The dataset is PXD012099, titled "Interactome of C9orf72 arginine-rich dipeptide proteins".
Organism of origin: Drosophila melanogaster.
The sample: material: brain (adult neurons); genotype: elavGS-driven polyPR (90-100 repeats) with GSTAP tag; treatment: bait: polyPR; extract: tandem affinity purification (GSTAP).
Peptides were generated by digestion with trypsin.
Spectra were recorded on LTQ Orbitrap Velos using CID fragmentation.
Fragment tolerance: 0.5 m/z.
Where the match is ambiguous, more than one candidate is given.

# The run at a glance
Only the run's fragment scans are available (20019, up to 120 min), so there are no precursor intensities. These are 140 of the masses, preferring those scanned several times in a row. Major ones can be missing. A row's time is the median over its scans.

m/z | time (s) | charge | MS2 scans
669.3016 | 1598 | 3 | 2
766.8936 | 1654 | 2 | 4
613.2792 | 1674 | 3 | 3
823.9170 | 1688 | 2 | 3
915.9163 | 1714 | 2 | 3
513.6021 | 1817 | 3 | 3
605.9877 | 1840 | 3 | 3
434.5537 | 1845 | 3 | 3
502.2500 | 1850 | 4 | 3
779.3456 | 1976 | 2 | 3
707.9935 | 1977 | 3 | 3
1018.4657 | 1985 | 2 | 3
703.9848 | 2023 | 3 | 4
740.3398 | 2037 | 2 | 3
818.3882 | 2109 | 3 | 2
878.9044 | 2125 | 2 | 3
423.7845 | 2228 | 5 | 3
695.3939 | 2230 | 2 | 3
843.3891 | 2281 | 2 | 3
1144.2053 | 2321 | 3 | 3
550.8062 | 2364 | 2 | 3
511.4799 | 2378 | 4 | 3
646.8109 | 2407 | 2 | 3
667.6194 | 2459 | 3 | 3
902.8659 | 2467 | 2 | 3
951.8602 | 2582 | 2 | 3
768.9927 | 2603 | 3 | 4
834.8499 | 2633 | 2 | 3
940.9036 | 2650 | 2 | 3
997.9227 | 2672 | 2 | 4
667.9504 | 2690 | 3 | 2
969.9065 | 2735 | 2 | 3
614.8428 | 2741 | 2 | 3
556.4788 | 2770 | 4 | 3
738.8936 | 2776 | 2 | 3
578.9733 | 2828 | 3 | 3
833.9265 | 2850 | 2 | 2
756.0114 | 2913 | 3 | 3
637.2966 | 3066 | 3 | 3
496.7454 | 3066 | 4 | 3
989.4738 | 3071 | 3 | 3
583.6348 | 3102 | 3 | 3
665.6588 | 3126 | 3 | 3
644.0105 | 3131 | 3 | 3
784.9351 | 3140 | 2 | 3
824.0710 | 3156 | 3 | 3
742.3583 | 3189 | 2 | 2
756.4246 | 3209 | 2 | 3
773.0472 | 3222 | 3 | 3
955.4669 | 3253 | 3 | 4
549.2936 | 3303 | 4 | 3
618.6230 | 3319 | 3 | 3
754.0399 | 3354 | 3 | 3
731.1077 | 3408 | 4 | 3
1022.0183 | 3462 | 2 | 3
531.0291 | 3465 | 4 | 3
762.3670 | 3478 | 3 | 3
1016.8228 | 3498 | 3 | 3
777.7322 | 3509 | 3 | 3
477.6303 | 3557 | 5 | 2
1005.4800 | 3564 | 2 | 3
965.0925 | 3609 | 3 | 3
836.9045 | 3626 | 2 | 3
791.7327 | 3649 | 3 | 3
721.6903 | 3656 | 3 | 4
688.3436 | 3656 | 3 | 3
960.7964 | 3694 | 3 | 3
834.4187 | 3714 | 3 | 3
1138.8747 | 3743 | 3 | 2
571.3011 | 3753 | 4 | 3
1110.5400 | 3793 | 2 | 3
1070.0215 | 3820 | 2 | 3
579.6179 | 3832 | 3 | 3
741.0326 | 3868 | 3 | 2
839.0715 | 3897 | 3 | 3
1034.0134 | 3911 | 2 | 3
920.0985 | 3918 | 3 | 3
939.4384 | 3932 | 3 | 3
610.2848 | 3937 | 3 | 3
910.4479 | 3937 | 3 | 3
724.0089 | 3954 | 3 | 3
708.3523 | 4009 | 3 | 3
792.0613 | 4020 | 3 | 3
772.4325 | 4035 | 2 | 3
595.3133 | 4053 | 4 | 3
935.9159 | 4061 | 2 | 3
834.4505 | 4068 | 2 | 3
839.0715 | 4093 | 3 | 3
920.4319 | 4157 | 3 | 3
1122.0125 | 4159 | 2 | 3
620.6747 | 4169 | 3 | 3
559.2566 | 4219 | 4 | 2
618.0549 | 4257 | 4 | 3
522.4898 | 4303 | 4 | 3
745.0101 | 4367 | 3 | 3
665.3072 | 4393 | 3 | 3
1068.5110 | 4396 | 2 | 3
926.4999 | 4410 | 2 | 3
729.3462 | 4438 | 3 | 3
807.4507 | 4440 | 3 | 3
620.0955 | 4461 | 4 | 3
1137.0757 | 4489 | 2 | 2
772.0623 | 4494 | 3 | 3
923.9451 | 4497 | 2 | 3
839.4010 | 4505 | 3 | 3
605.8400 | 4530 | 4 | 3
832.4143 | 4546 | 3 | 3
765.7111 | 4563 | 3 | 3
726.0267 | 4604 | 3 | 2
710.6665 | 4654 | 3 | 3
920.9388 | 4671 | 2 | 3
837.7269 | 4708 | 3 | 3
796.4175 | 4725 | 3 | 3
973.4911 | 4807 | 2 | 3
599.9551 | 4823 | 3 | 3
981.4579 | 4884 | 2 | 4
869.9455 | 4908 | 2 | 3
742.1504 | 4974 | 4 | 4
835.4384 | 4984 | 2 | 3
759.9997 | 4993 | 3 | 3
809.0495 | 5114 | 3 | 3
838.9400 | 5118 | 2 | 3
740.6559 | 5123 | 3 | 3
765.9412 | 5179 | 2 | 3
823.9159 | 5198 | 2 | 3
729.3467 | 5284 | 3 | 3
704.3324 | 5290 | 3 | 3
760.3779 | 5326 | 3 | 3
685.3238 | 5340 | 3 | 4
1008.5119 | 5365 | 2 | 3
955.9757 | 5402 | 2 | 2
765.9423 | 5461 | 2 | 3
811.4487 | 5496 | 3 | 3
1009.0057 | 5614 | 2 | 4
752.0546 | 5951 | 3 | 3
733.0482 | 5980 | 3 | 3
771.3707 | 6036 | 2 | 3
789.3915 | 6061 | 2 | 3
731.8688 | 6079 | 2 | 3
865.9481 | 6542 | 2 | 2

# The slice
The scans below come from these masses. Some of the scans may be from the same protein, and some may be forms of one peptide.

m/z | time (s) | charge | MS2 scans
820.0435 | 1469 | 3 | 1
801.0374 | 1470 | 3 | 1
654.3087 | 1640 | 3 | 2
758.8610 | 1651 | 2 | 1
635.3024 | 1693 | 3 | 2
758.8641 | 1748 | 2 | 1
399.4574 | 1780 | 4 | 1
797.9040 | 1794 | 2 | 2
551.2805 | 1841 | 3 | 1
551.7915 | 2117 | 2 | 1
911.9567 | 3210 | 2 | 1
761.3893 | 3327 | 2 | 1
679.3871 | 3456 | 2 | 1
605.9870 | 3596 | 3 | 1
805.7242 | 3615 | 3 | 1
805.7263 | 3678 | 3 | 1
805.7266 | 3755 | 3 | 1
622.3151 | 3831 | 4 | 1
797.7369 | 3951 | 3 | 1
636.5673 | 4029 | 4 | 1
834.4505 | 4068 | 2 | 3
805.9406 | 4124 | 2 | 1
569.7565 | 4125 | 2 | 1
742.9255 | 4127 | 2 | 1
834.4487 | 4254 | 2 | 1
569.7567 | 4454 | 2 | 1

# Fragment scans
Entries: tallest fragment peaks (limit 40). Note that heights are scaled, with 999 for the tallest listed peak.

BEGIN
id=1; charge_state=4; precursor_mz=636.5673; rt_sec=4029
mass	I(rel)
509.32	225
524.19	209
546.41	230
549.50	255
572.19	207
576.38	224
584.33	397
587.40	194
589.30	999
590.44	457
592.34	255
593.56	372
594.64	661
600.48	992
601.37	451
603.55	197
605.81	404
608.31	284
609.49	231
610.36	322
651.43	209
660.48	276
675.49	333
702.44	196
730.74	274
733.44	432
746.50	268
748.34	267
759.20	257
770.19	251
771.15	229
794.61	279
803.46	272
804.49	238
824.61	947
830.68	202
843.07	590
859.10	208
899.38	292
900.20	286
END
Fragment annotation: 546.41 -> y5 | 675.49 -> y6 | 730.74 -> y13++ | 746.50 -> y7 | 830.68 -> y15++ | 843.07 -> b14++ | 899.38 -> b15++
Best candidate: [+57.0215]-KAQQELEEAEERADLAEQAISK
Probability correct: 15%
Other candidates: KAQQELEEAEE[+57.0215]RADLAEQAISK 5%; KAQQELEEAE[+57.0215]ERADLAEQAISK 5%
Same sequence; the site is what is uncertain.
From: Myosin heavy chain, muscle (Mhc, P05661), if the peptide is right

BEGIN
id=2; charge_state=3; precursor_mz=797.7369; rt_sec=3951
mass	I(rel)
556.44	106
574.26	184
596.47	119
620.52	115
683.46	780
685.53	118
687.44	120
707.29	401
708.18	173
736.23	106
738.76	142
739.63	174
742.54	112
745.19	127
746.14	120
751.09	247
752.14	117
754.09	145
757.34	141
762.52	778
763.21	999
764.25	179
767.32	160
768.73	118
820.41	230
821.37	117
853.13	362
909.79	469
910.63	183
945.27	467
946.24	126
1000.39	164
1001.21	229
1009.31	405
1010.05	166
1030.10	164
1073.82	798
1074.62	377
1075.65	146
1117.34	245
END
Fragment annotation: 574.26 -> b5 | 596.47 -> y12++ | 687.44 -> b6 | 707.29 -> y7 | 708.18 -> y7 isotope | 738.76 -> y15++ | 751.09 -> b14++ | 820.41 -> y8 | 821.37 -> y8 isotope | 853.13 -> y17++ | 909.79 -> y18++ | 945.27 -> y19++ | 1009.31 -> y20++ | 1030.10 -> b20++ | 1073.82 -> y21++ | 1117.34 -> y22++
Best candidate: [+57.0215]-TSEQALLDTIAKDGAISEASDAK
Probability correct: 45%
Other candidates: TSE[+57.0215]QALLDTIAKDGAISEASDAK 30%
Same sequence; the site is what is uncertain.
From: ATP synthase subunit alpha, mitochondrial (blw, P35381), if the peptide is right

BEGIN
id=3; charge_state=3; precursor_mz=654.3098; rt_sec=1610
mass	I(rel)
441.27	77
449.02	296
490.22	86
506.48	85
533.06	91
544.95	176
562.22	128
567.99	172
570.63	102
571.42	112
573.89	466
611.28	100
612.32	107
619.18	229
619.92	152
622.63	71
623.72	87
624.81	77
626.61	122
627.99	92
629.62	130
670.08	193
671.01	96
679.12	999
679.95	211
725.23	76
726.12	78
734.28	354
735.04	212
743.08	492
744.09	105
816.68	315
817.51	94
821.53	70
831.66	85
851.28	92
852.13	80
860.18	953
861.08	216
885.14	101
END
Fragment annotation: 506.48 -> y7++ | 570.63 -> y8++ | 573.89 -> y13+++ | 611.28 -> b10++ | 612.32 -> y4 | 679.12 -> y10++ | 743.08 -> y11++ | 816.68 -> y12++ | 821.53 -> b7 | 860.18 -> y13++
Best candidate: ELSFQSEEDRKNH[+57.0215]ER
Probability correct: 40%
Other candidates: ELSFQSEEDRKNHE[+57.0215]R 20%
Same sequence; the site is what is uncertain.
From: Myosin heavy chain, muscle (Mhc, P05661), if the peptide is right

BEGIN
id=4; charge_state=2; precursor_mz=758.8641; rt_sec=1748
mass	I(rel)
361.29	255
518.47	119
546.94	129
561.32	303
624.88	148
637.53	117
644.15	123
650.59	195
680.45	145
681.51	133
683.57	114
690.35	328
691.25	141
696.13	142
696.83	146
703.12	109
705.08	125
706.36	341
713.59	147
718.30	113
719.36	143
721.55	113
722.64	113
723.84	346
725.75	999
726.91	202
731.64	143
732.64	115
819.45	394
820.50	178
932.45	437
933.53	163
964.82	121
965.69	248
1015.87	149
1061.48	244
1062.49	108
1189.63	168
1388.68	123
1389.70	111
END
Fragment annotation: 361.29 -> y2 | 561.32 -> y4 | 680.45 -> b6-H2O | 690.35 -> y5 | 691.25 -> y5 isotope | 819.45 -> y6 | 820.50 -> y6 isotope | 932.45 -> y7 | 933.53 -> y7 isotope | 1061.48 -> y8 | 1062.49 -> y8 isotope | 1189.63 -> y9 | 1388.68 -> y11 | 1389.70 -> y11 isotope
Best candidate: KAQQELEEAEE[+57.0215]R
Probability correct: 55%
Other candidates: KAQQELEEAE[+57.0215]ER 15%
Same sequence; the site is what is uncertain.
From: Myosin heavy chain, muscle (Mhc, P05661), if the peptide is right

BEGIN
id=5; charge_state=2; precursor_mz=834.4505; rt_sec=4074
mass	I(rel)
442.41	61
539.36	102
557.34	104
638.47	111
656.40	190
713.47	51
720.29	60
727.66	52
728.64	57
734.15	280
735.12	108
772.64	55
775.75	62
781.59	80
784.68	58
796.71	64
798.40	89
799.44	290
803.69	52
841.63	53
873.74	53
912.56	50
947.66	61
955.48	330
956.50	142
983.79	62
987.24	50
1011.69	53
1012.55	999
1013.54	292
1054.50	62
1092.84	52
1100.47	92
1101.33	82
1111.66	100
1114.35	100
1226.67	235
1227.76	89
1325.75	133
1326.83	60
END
Fragment annotation: 442.41 -> b5 | 539.36 -> b6-H2O | 557.34 -> b6 | 638.47 -> b7-H2O | 656.40 -> b7 | 798.40 -> y7-H2O | 799.44 -> y7-NH3 | 1012.55 -> y9 | 1013.54 -> y9 isotope | 1111.66 -> y10 | 1226.67 -> y11 | 1227.76 -> y11 isotope | 1325.75 -> y12 | 1326.83 -> y12 isotope
Best candidate: TGAIVDVPVGD[+57.0215]ELLGR
Probability correct: 20%
Other candidates: TGAIVDVPVGDE[+57.0215]LLGR 20%
Same sequence; the site is what is uncertain.
From: ATP synthase subunit alpha, mitochondrial (blw, P35381), if the peptide is right

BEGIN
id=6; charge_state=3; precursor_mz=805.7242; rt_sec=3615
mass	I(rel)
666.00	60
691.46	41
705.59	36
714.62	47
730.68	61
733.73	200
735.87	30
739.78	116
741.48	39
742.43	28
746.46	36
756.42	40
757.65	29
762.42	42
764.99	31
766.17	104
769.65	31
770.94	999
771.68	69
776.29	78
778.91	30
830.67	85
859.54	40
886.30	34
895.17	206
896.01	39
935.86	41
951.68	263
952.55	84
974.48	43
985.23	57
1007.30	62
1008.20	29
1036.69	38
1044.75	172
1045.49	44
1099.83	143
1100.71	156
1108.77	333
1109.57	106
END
Fragment annotation: 666.00 -> y12++ | 739.78 -> y19+++ | 746.46 -> y7 | 756.42 -> b6 | 766.17 -> y14++ | 778.91 -> b13++ | 830.67 -> y15++ | 859.54 -> y8 | 895.17 -> y16++ | 951.68 -> y17++ | 974.48 -> y9 | 1044.75 -> y18++ | 1045.49 -> y10 | 1108.77 -> y19++
Best candidate: AQQE[+57.0215]LEEAEERADLAEQAISK
Probability correct: 65%
Other candidates: [+57.0215]-AQQELEEAEERADLAEQAISK 20%
Same sequence; the site is what is uncertain.
From: Myosin heavy chain, muscle (Mhc, P05661)

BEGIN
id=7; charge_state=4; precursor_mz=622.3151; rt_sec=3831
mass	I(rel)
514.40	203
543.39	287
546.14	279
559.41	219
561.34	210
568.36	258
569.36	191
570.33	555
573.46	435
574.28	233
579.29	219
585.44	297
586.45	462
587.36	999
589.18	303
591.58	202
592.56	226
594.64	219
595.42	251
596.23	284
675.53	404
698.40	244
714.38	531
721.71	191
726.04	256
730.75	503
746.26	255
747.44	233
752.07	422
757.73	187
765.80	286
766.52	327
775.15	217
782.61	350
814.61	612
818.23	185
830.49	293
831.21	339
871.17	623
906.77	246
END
Fragment annotation: 546.14 -> y5 | 585.44 -> b5 | 675.53 -> y6 | 698.40 -> b6 | 730.75 -> y13++ | 746.26 -> y7 | 765.80 -> y14++ | 814.61 -> b14++ | 830.49 -> y15++ | 871.17 -> b15++ | 906.77 -> b16++
Best candidate: KAQQELEEAEERADLAEQAISK
Probability correct: 99%
From: Myosin heavy chain, muscle (Mhc, P05661)

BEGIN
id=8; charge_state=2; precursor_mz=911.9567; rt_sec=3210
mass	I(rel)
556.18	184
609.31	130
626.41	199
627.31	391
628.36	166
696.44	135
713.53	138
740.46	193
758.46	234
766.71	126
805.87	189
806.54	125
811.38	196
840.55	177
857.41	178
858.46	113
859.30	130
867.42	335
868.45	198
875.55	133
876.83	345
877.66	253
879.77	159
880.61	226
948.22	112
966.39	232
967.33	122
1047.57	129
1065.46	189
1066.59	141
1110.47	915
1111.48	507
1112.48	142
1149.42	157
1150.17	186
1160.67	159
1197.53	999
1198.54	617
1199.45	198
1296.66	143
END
Fragment annotation: 609.31 -> b6-NH3 | 626.41 -> b6 | 696.44 -> b7-NH3 | 713.53 -> b7 | 740.46 -> y6 or y14-H2O++ | 805.87 -> y15++ | 811.38 -> y7 | 1110.47 -> y10 | 1111.48 -> y10 isotope | 1197.53 -> y11 | 1198.54 -> y11 isotope | 1296.66 -> y12
Best candidate: LVISNVSPSDAGNYVC[+57.0215]K
Probability correct: 90%
From: Terribly reduced optic lobes, isoform BD (trol, A0ACD4DAU3)

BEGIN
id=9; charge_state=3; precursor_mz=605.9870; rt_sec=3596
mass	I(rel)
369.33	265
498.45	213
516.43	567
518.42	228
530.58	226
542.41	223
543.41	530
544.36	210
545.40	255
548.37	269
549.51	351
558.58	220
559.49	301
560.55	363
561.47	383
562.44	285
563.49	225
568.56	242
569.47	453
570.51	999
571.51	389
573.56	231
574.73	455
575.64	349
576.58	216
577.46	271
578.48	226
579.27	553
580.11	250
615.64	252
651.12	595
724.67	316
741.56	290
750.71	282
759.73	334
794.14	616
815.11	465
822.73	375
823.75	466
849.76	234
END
Fragment annotation: no assignments
Best candidate: not identified

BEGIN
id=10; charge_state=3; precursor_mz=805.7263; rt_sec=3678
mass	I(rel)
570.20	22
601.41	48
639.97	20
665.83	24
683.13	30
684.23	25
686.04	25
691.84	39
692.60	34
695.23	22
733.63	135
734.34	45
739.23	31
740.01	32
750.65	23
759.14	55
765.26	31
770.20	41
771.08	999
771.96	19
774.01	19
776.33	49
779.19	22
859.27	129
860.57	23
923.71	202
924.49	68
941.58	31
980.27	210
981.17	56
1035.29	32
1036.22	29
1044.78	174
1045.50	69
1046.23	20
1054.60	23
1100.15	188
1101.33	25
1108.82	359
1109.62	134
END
Fragment annotation: 570.20 -> b5 | 601.41 -> y11++ | 665.83 -> y12++ | 686.04 -> b11++ | 733.63 -> y19-H2O+++ | 859.27 -> y15++ or y8 | 923.71 -> y16++ | 980.27 -> y17++ | 1044.78 -> y18++ | 1045.50 -> y10 | 1108.82 -> y19++
Best candidate: AQQELEEAE[+57.0215]ERADLAEQAISK
Probability correct: 35%
Other candidates: AQQELE[+57.0215]EAEERADLAEQAISK 25%; AQQELEE[+57.0215]AEERADLAEQAISK 15%; AQQELEEAEE[+57.0215]RADLAEQAISK 10%
Same sequence; the site is what is uncertain.
From: Myosin heavy chain, muscle (Mhc, P05661)

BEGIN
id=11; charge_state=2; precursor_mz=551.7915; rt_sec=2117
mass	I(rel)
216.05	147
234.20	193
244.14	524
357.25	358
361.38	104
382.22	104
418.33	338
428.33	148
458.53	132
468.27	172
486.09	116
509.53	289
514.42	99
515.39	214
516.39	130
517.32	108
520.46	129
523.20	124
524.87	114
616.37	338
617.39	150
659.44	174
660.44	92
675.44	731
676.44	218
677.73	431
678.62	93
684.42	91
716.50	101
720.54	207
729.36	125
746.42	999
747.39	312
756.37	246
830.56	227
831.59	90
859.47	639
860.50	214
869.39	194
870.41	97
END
Fragment annotation: 216.05 -> a2 | 234.20 -> y2 | 244.14 -> b2 | 357.25 -> b3 | 418.33 -> y4 | 428.33 -> b4 | 675.44 -> y6 | 676.44 -> y6 isotope | 746.42 -> y7 | 747.39 -> y7 isotope | 756.37 -> b7 | 859.47 -> y8 | 860.50 -> y8 isotope | 869.39 -> b8 | 870.41 -> b8 isotope
Best candidate: AD[+57.0215]LAEQAISK
Probability correct: 50%
Other candidates: [+57.0215]-ADLAEQAISK 25%
Same sequence; the site is what is uncertain.
From: Myosin heavy chain, muscle (Mhc, P05661), if the peptide is right

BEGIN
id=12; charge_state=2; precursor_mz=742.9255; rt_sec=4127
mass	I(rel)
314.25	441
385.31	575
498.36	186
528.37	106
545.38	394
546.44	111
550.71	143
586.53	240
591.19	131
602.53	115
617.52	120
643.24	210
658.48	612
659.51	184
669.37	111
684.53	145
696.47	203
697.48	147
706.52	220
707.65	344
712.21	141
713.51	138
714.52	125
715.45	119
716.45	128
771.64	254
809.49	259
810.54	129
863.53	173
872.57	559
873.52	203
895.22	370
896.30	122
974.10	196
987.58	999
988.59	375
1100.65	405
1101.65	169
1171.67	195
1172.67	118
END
Fragment annotation: 314.25 -> b3 | 385.31 -> b4 | 498.36 -> b5 | 528.37 -> y4-NH3 | 545.38 -> y4 | 546.44 -> y4 isotope | 586.53 -> y10++ | 643.24 -> y11++ | 658.48 -> y5 | 659.51 -> y5 isotope | 696.47 -> b7-H2O | 771.64 -> y6 | 809.49 -> b8-H2O | 810.54 -> b8-H2O isotope | 872.57 -> y7 | 873.52 -> y7 isotope | 987.58 -> y8 | 988.59 -> y8 isotope | 1100.65 -> y9 | 1101.65 -> y9 isotope | 1171.67 -> y10 | 1172.67 -> y10 isotope
Best candidate: [+27.9949]-TALAIDTIINQKR
Probability correct: 90%
From: ATP synthase subunit alpha, mitochondrial (blw, P35381)

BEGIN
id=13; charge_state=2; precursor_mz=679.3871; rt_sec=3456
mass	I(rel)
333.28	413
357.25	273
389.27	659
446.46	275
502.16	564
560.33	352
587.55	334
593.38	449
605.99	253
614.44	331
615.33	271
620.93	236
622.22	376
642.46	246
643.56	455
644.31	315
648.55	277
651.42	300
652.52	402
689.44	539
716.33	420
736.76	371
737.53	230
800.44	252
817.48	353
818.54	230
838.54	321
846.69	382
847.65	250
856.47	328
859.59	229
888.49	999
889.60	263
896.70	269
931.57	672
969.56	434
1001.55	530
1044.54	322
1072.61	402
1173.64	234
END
Fragment annotation: 357.25 -> b4 | 389.27 -> y3 | 502.16 -> y4 | 593.38 -> y10++ | 642.46 -> b6 | 716.33 -> y6 | 856.47 -> b8 | 888.49 -> y7 | 889.60 -> y7 isotope | 969.56 -> b9 | 1001.55 -> y8 | 1072.61 -> y9
Best candidate: TALAID[+57.0215]TIINQK
Probability correct: 90%
From: ATP synthase subunit alpha, mitochondrial (blw, P35381)

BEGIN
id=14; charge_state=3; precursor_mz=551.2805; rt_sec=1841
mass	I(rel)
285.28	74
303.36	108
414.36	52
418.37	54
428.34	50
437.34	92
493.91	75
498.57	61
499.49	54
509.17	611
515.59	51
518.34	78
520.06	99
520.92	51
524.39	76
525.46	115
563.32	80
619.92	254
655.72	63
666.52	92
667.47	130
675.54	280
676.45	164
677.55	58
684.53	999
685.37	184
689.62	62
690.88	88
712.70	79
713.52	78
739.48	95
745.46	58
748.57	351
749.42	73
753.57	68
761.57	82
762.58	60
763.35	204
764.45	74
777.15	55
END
Fragment annotation: 303.36 -> y2 | 414.36 -> b3 | 418.37 -> y3 | 520.06 -> y8++ | 563.32 -> y9++ | 619.92 -> y10++ | 666.52 -> b11-H2O++ | 675.54 -> b11++ or y11-H2O++ | 676.45 -> y5 | 677.55 -> y5 isotope | 684.53 -> y11++ | 739.48 -> y12-H2O++ | 748.57 -> y12++ | 753.57 -> b12++ | 761.57 -> b6 | 763.35 -> y6 | 764.45 -> y6 isotope
Best candidate: [+57.0215]-VKELSFQSEEDRK
Probability correct: 65%
From: Myosin heavy chain, muscle (Mhc, P05661), if the peptide is right

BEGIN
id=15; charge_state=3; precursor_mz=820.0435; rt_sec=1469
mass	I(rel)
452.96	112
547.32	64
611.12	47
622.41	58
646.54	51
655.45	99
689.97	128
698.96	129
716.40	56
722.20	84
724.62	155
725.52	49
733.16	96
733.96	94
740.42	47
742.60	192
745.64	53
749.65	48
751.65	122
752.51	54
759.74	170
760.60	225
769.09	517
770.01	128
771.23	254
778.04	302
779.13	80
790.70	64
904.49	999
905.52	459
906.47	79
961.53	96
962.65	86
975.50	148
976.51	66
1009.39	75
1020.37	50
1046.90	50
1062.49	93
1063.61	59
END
Fragment annotation: 452.96 -> y9++ | 547.32 -> b12++ | 622.41 -> y6 | 655.45 -> b14++ | 689.97 -> b15-H2O++ | 698.96 -> b15++ | 742.60 -> b16++ | 769.09 -> b17-H2O++ | 778.04 -> b17++ | 904.49 -> y9 | 905.52 -> y9 isotope | 975.50 -> y10 | 976.51 -> y10 isotope | 1062.49 -> y11 | 1063.61 -> y11 isotope
Best candidate: AANNAAGH[+57.0215]GSNATDSSAPNATTATTK
Probability correct: 25%
Other candidates: [+57.0215]-AANNAAGHGSNATDSSAPNATTATTK 5%
Same sequence; the site is what is uncertain.
From: Trailer hitch, isoform H (tral, M9PF20), if the peptide is right

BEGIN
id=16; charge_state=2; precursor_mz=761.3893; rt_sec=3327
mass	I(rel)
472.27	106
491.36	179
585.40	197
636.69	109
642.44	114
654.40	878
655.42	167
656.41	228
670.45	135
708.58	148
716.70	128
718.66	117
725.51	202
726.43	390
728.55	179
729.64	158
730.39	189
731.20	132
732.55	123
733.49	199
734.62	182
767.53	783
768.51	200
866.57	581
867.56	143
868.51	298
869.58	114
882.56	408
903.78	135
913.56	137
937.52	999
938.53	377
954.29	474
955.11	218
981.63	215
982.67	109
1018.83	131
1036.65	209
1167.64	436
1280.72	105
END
Fragment annotation: 491.36 -> y4 | 585.40 -> b5 | 654.40 -> y5 | 655.42 -> y5 isotope | 656.41 -> b6 | 767.53 -> y6 | 768.51 -> y6 isotope | 866.57 -> y7 | 867.56 -> y7 isotope | 868.51 -> b8 | 869.58 -> b8 isotope | 937.52 -> y8 | 938.53 -> y8 isotope | 1036.65 -> y9
Best candidate: IEDQVAVIYC[+57.0215]GVR
Probability correct: 99%
From: ATP synthase subunit alpha, mitochondrial (blw, P35381)

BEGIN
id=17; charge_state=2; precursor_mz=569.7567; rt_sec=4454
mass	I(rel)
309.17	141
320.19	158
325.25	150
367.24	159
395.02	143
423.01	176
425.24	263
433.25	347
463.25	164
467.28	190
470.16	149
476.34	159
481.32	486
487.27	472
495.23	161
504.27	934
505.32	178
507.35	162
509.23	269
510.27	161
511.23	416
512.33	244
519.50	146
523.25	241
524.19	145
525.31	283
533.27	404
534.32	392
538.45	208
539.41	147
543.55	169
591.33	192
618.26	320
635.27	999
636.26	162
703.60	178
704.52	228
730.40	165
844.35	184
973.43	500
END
Fragment annotation: 320.19 -> b2 | 433.25 -> b3 | 504.27 -> b4 | 505.32 -> b4 isotope | 618.26 -> y5-NH3 | 635.27 -> y5 | 636.26 -> y5 isotope | 730.40 -> b6 | 844.35 -> b7 | 973.43 -> b8
Best candidate: [+57.0215]-FDLAPENEF
Probability correct: 60%
Other candidates: FD[+57.0215]LAPENEF 10%
Same sequence; the site is what is uncertain.
From: Myosin heavy chain, muscle (Mhc, P05661), if the peptide is right

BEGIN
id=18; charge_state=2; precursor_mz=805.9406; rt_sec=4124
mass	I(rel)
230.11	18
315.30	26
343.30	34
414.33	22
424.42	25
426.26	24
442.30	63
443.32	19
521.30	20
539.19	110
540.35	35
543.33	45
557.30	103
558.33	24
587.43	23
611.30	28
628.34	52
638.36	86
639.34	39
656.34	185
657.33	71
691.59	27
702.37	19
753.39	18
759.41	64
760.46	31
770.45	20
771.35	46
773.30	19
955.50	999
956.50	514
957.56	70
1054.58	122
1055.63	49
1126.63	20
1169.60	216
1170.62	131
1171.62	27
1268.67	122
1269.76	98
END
Fragment annotation: 230.11 -> b3 | 315.30 -> a4 | 343.30 -> b4 | 414.33 -> a5 | 442.30 -> b5 | 443.32 -> b5 isotope | 539.19 -> b6-H2O | 540.35 -> b6-H2O isotope | 557.30 -> b6 | 558.33 -> b6 isotope | 587.43 -> y5 | 628.34 -> a7 | 638.36 -> b7-H2O | 656.34 -> b7 | 657.33 -> b7 isotope | 691.59 -> y13++ | 702.37 -> y6 | 753.39 -> b8 | 759.41 -> y7 | 760.46 -> y7 isotope | 955.50 -> y9 | 956.50 -> y9 isotope | 1054.58 -> y10 | 1055.63 -> y10 isotope | 1169.60 -> y11 | 1170.62 -> y11 isotope | 1268.67 -> y12 | 1269.76 -> y12 isotope
Best candidate: TGAIVDVPVGDELLGR
Probability correct: 99%
From: ATP synthase subunit alpha, mitochondrial (blw, P35381)

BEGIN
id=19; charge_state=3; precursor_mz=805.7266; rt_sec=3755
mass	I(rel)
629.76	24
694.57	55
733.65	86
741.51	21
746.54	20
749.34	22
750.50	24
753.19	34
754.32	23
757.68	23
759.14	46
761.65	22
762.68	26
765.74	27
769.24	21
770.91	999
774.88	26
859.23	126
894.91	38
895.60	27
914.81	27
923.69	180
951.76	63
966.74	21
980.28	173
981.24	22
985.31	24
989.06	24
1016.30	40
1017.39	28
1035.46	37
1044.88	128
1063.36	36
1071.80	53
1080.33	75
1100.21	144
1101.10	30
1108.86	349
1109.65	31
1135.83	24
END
Fragment annotation: 694.57 -> y12++ | 746.54 -> y7 | 859.23 -> y15++ | 923.69 -> y16++ | 980.28 -> y17++ | 1044.88 -> y18++ | 1108.86 -> y19++
Best candidate: AQQELEEAEERAD[+57.0215]LAEQAISK
Probability correct: 20%
Other candidates: AQQELEEAEERADLAE[+57.0215]QAISK 10%; AQQE[+57.0215]LEEAEERADLAEQAISK 10%; AQQELEEAEE[+57.0215]RADLAEQAISK 10%
Same sequence; the site is what is uncertain.
From: Myosin heavy chain, muscle (Mhc, P05661), if the peptide is right

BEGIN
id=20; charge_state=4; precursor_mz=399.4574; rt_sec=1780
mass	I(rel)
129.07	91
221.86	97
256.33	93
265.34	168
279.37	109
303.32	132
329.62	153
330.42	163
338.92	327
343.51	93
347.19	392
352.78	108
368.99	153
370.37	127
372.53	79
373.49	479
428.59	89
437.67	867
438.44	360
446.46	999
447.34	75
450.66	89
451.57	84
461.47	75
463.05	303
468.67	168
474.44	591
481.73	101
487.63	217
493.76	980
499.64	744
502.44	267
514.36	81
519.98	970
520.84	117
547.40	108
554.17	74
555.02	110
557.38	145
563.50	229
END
Fragment annotation: 129.07 -> y1-H2O | 279.37 -> b5++ | 303.32 -> y2 | 338.92 -> y5++ | 347.19 -> y8+++ | 352.78 -> b6++ | 446.46 -> y7++ | 499.64 -> y12+++ | 519.98 -> y8++ | 547.40 -> y4 | 554.17 -> y9-H2O++ | 557.38 -> b5 | 563.50 -> y9++
Best candidate: VKELSFQSEEDRK
Probability correct: 99%
From: Myosin heavy chain, muscle (Mhc, P05661)

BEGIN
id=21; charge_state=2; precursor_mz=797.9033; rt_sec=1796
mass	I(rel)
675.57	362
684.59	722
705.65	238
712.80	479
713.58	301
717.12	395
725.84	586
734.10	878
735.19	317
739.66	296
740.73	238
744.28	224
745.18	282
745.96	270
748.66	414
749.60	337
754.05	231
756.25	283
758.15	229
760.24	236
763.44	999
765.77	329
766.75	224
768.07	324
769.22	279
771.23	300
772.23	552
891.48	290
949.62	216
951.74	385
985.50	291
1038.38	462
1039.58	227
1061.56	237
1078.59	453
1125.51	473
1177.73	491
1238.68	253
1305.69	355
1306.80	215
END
Fragment annotation: 684.59 -> y11++ | 739.66 -> y12-H2O++ | 748.66 -> y12++ | 763.44 -> y6 | 891.48 -> y7 | 1038.38 -> y8 | 1039.58 -> y8 isotope | 1125.51 -> y9 | 1177.73 -> b10 | 1238.68 -> y10
Best candidate: VKELSFQSEEDRK
Probability correct: 99%
From: Myosin heavy chain, muscle (Mhc, P05661)

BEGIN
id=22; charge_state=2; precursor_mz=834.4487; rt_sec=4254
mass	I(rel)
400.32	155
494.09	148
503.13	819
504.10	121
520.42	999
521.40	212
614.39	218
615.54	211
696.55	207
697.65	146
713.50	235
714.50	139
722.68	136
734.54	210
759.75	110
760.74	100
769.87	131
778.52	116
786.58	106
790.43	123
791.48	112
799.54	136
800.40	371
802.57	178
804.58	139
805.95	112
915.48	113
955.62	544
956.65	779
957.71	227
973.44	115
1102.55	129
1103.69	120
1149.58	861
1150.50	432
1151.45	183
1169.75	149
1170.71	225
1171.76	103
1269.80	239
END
Fragment annotation: 400.32 -> b4 | 614.39 -> b6 | 713.50 -> b7 | 714.50 -> b7 isotope | 955.62 -> y9 | 1169.75 -> y11
Best candidate: [+57.0215]-TGAIVDVPVGDELLGR
Probability correct: 35%
From: ATP synthase subunit alpha, mitochondrial (blw, P35381), if the peptide is right

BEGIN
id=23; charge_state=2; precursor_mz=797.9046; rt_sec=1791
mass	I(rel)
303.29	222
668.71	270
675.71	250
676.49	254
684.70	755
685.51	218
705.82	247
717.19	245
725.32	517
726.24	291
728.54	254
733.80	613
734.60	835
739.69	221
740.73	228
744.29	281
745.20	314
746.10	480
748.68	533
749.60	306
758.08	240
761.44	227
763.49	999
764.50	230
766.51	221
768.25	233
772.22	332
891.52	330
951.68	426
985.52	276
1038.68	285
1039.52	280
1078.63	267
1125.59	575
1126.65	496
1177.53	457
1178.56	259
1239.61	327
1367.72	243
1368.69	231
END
The same precursor as scan 21 and at about the same time. Recurring here: scan 21's b10, y6, y7, y8, y9, y11++ and y12++.
Fragment annotation: 303.29 -> y2 | 676.49 -> y5 | 684.70 -> y11++ | 739.69 -> y12-H2O++ | 748.68 -> y12++ | 763.49 -> y6 | 764.50 -> y6 isotope | 891.52 -> y7 | 1038.68 -> y8 | 1125.59 -> y9 | 1126.65 -> y9 isotope | 1177.53 -> b10 | 1178.56 -> b10 isotope | 1367.72 -> y11 | 1368.69 -> y11 isotope
Best candidate: VKELSFQSEEDRK
Probability correct: 99%
From: Myosin heavy chain, muscle (Mhc, P05661)

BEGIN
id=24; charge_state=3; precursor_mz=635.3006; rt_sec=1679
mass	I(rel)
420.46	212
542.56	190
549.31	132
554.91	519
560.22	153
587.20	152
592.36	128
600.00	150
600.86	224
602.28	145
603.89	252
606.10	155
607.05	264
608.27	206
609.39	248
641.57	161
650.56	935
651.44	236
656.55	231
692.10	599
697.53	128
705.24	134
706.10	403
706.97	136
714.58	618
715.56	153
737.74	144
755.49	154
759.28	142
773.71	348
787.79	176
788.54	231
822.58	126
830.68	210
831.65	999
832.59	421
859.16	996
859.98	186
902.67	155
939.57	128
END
Fragment annotation: 420.46 -> y6++ | 542.56 -> y8++ | 554.91 -> y13+++ | 587.20 -> b5-H2O | 607.05 -> y9++ | 650.56 -> y10++ | 692.10 -> b6 | 714.58 -> y11++ | 787.79 -> y12++ | 831.65 -> y13++
Best candidate: ELSFQSEEDRKNHER
Probability correct: 99%
From: Myosin heavy chain, muscle (Mhc, P05661)

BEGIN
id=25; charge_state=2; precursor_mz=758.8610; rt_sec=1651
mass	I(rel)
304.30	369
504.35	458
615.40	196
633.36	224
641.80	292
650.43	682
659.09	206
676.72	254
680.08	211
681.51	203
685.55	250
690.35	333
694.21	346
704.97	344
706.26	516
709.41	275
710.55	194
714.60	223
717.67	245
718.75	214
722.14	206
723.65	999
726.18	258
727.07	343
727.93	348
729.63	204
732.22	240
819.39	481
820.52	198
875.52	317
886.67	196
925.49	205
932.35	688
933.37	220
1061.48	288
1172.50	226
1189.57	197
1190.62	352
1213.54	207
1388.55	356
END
Fragment annotation: 304.30 -> y2 | 504.35 -> y4 | 615.40 -> y5-H2O | 633.36 -> y5 | 681.51 -> b6-NH3 | 819.39 -> y6 | 820.52 -> y6 isotope | 932.35 -> y7 | 933.37 -> y7 isotope | 1061.48 -> y8 | 1172.50 -> y9-NH3 | 1189.57 -> y9 | 1213.54 -> b10 | 1388.55 -> y11
Best candidate: KAQQELE[+57.0215]EAEER
Probability correct: 25%
Other candidates: KAQQELEE[+57.0215]AEER 15%
Same sequence; the site is what is uncertain.
From: Myosin heavy chain, muscle (Mhc, P05661), if the peptide is right

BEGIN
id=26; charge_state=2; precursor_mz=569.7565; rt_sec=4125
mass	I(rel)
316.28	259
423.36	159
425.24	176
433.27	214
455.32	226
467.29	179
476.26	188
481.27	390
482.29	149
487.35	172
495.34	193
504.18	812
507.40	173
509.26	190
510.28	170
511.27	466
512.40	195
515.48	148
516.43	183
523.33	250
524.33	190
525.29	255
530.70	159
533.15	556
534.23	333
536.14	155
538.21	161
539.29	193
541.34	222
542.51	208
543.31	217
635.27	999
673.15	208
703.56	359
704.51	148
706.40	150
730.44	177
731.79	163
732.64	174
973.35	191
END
Fragment annotation: 433.27 -> b3 | 504.18 -> b4 | 538.21 -> y4 | 635.27 -> y5 | 706.40 -> y6 | 730.44 -> b6 | 973.35 -> b8
Best candidate: [+57.0215]-FDLAPENEF
Probability correct: 55%
Other candidates: FD[+57.0215]LAPENEF 15%
Same sequence; the site is what is uncertain.
From: Myosin heavy chain, muscle (Mhc, P05661), if the peptide is right

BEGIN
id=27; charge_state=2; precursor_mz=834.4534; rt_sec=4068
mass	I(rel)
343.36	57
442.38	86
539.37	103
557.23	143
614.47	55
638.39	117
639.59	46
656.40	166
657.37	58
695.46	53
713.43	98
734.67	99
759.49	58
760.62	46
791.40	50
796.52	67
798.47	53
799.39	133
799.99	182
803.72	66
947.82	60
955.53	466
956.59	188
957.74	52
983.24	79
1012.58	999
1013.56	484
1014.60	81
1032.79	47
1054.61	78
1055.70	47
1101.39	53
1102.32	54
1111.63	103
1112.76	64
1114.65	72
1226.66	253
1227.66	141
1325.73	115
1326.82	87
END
Fragment annotation: 343.36 -> b4 | 442.38 -> b5 | 539.37 -> b6-H2O | 557.23 -> b6 | 638.39 -> b7-H2O | 639.59 -> b7-H2O isotope | 656.40 -> b7 | 657.37 -> b7 isotope | 759.49 -> y6 | 798.47 -> y7-H2O | 799.39 -> y7-NH3 | 1012.58 -> y9 | 1013.56 -> y9 isotope | 1111.63 -> y10 | 1112.76 -> y10 isotope | 1226.66 -> y11 | 1227.66 -> y11 isotope | 1325.73 -> y12 | 1326.82 -> y12 isotope
Best candidate: TGAIVDVPVGD[+57.0215]ELLGR
Probability correct: 20%
Other candidates: TGAIVDVPVGDE[+57.0215]LLGR 20%
Same sequence; the site is what is uncertain.
From: ATP synthase subunit alpha, mitochondrial (blw, P35381), if the peptide is right

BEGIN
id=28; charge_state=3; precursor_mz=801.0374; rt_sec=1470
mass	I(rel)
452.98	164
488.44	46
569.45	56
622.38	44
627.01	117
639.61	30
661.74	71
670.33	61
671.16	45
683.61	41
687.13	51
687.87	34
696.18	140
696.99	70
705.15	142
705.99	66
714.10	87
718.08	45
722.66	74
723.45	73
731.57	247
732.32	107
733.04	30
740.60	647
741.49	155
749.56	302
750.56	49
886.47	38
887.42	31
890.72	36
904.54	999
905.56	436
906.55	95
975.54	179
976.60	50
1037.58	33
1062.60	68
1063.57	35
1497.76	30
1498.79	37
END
Fragment annotation: 452.98 -> y9++ | 488.44 -> y10++ | 569.45 -> b13++ | 622.38 -> y6 | 627.01 -> b14++ | 670.33 -> b15++ | 683.61 -> y14++ | 705.15 -> b16-H2O++ | 714.10 -> b16++ | 740.60 -> b17-H2O++ | 749.56 -> b17++ | 886.47 -> y9-H2O | 890.72 -> b20++ | 904.54 -> y9 | 905.56 -> y9 isotope | 975.54 -> y10 | 976.60 -> y10 isotope | 1062.60 -> y11 | 1063.57 -> y11 isotope | 1497.76 -> b17
Best candidate: AANNAAGHGSNATDSSAPNATTATTK
Probability correct: 90%
From: Trailer hitch, isoform H (tral, M9PF20)

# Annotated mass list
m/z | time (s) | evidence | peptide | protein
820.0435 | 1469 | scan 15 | AANNAAGH[+57.0215]GSNATDSSAPNATTATTK (only a guess) | tral, if the peptide is right
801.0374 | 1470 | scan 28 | AANNAAGHGSNATDSSAPNATTATTK | tral
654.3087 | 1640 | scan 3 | ELSFQSEEDRKNH[+57.0215]ER (only a guess) | Mhc, if the peptide is right
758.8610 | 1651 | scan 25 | KAQQELE[+57.0215]EAEER (only a guess) | Mhc, if the peptide is right
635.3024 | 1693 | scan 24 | ELSFQSEEDRKNHER | Mhc
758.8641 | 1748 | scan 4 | KAQQELEEAEE[+57.0215]R (uncertain) | Mhc, if the peptide is right
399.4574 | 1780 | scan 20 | VKELSFQSEEDRK | Mhc
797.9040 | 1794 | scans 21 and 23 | VKELSFQSEEDRK | Mhc
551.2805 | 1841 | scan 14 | [+57.0215]-VKELSFQSEEDRK (uncertain) | Mhc, if the peptide is right
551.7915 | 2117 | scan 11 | AD[+57.0215]LAEQAISK (only a guess) | Mhc, if the peptide is right
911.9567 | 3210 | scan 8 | LVISNVSPSDAGNYVC[+57.0215]K | trol
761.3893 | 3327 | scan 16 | IEDQVAVIYC[+57.0215]GVR | blw
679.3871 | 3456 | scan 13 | TALAID[+57.0215]TIINQK | blw
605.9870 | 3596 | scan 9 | unknown | -
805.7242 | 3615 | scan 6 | AQQE[+57.0215]LEEAEERADLAEQAISK (site uncertain) | Mhc
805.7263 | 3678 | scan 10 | AQQELEEAE[+57.0215]ERADLAEQAISK (site uncertain) | Mhc
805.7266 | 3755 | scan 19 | AQQELEEAEERAD[+57.0215]LAEQAISK (only a guess) | Mhc, if the peptide is right
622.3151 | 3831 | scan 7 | KAQQELEEAEERADLAEQAISK | Mhc
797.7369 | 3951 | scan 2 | [+57.0215]-TSEQALLDTIAKDGAISEASDAK (only a guess) | blw, if the peptide is right
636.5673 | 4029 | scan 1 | [+57.0215]-KAQQELEEAEERADLAEQAISK (only a guess) | Mhc, if the peptide is right
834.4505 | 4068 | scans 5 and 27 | TGAIVDVPVGD[+57.0215]ELLGR (only a guess) | blw, if the peptide is right
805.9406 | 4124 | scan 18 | TGAIVDVPVGDELLGR | blw
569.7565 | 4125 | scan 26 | [+57.0215]-FDLAPENEF (uncertain) | Mhc, if the peptide is right
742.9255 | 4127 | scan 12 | [+27.9949]-TALAIDTIINQKR | blw
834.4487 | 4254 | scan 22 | [+57.0215]-TGAIVDVPVGDELLGR (only a guess) | blw, if the peptide is right
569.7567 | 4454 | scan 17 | [+57.0215]-FDLAPENEF (uncertain) | Mhc, if the peptide is right

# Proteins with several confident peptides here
- Scans 6, 7, 10, 20, 21, 23 and 24: 4 peptides of Myosin heavy chain, muscle (Mhc, P05661). These scans cover residues 1846-1862 and 1897-1918 of its 1962 residues. Scans 1, 3, 4, 11, 14, 17, 19, 25 and 26 may belong here too.
- Scans 12, 13, 16 and 18: 4 peptides of ATP synthase subunit alpha, mitochondrial (blw, P35381). These scans cover residues 133-148, 218-230 and 480-492 of its 552 residues. Scans 2, 5, 22 and 27 may belong here too.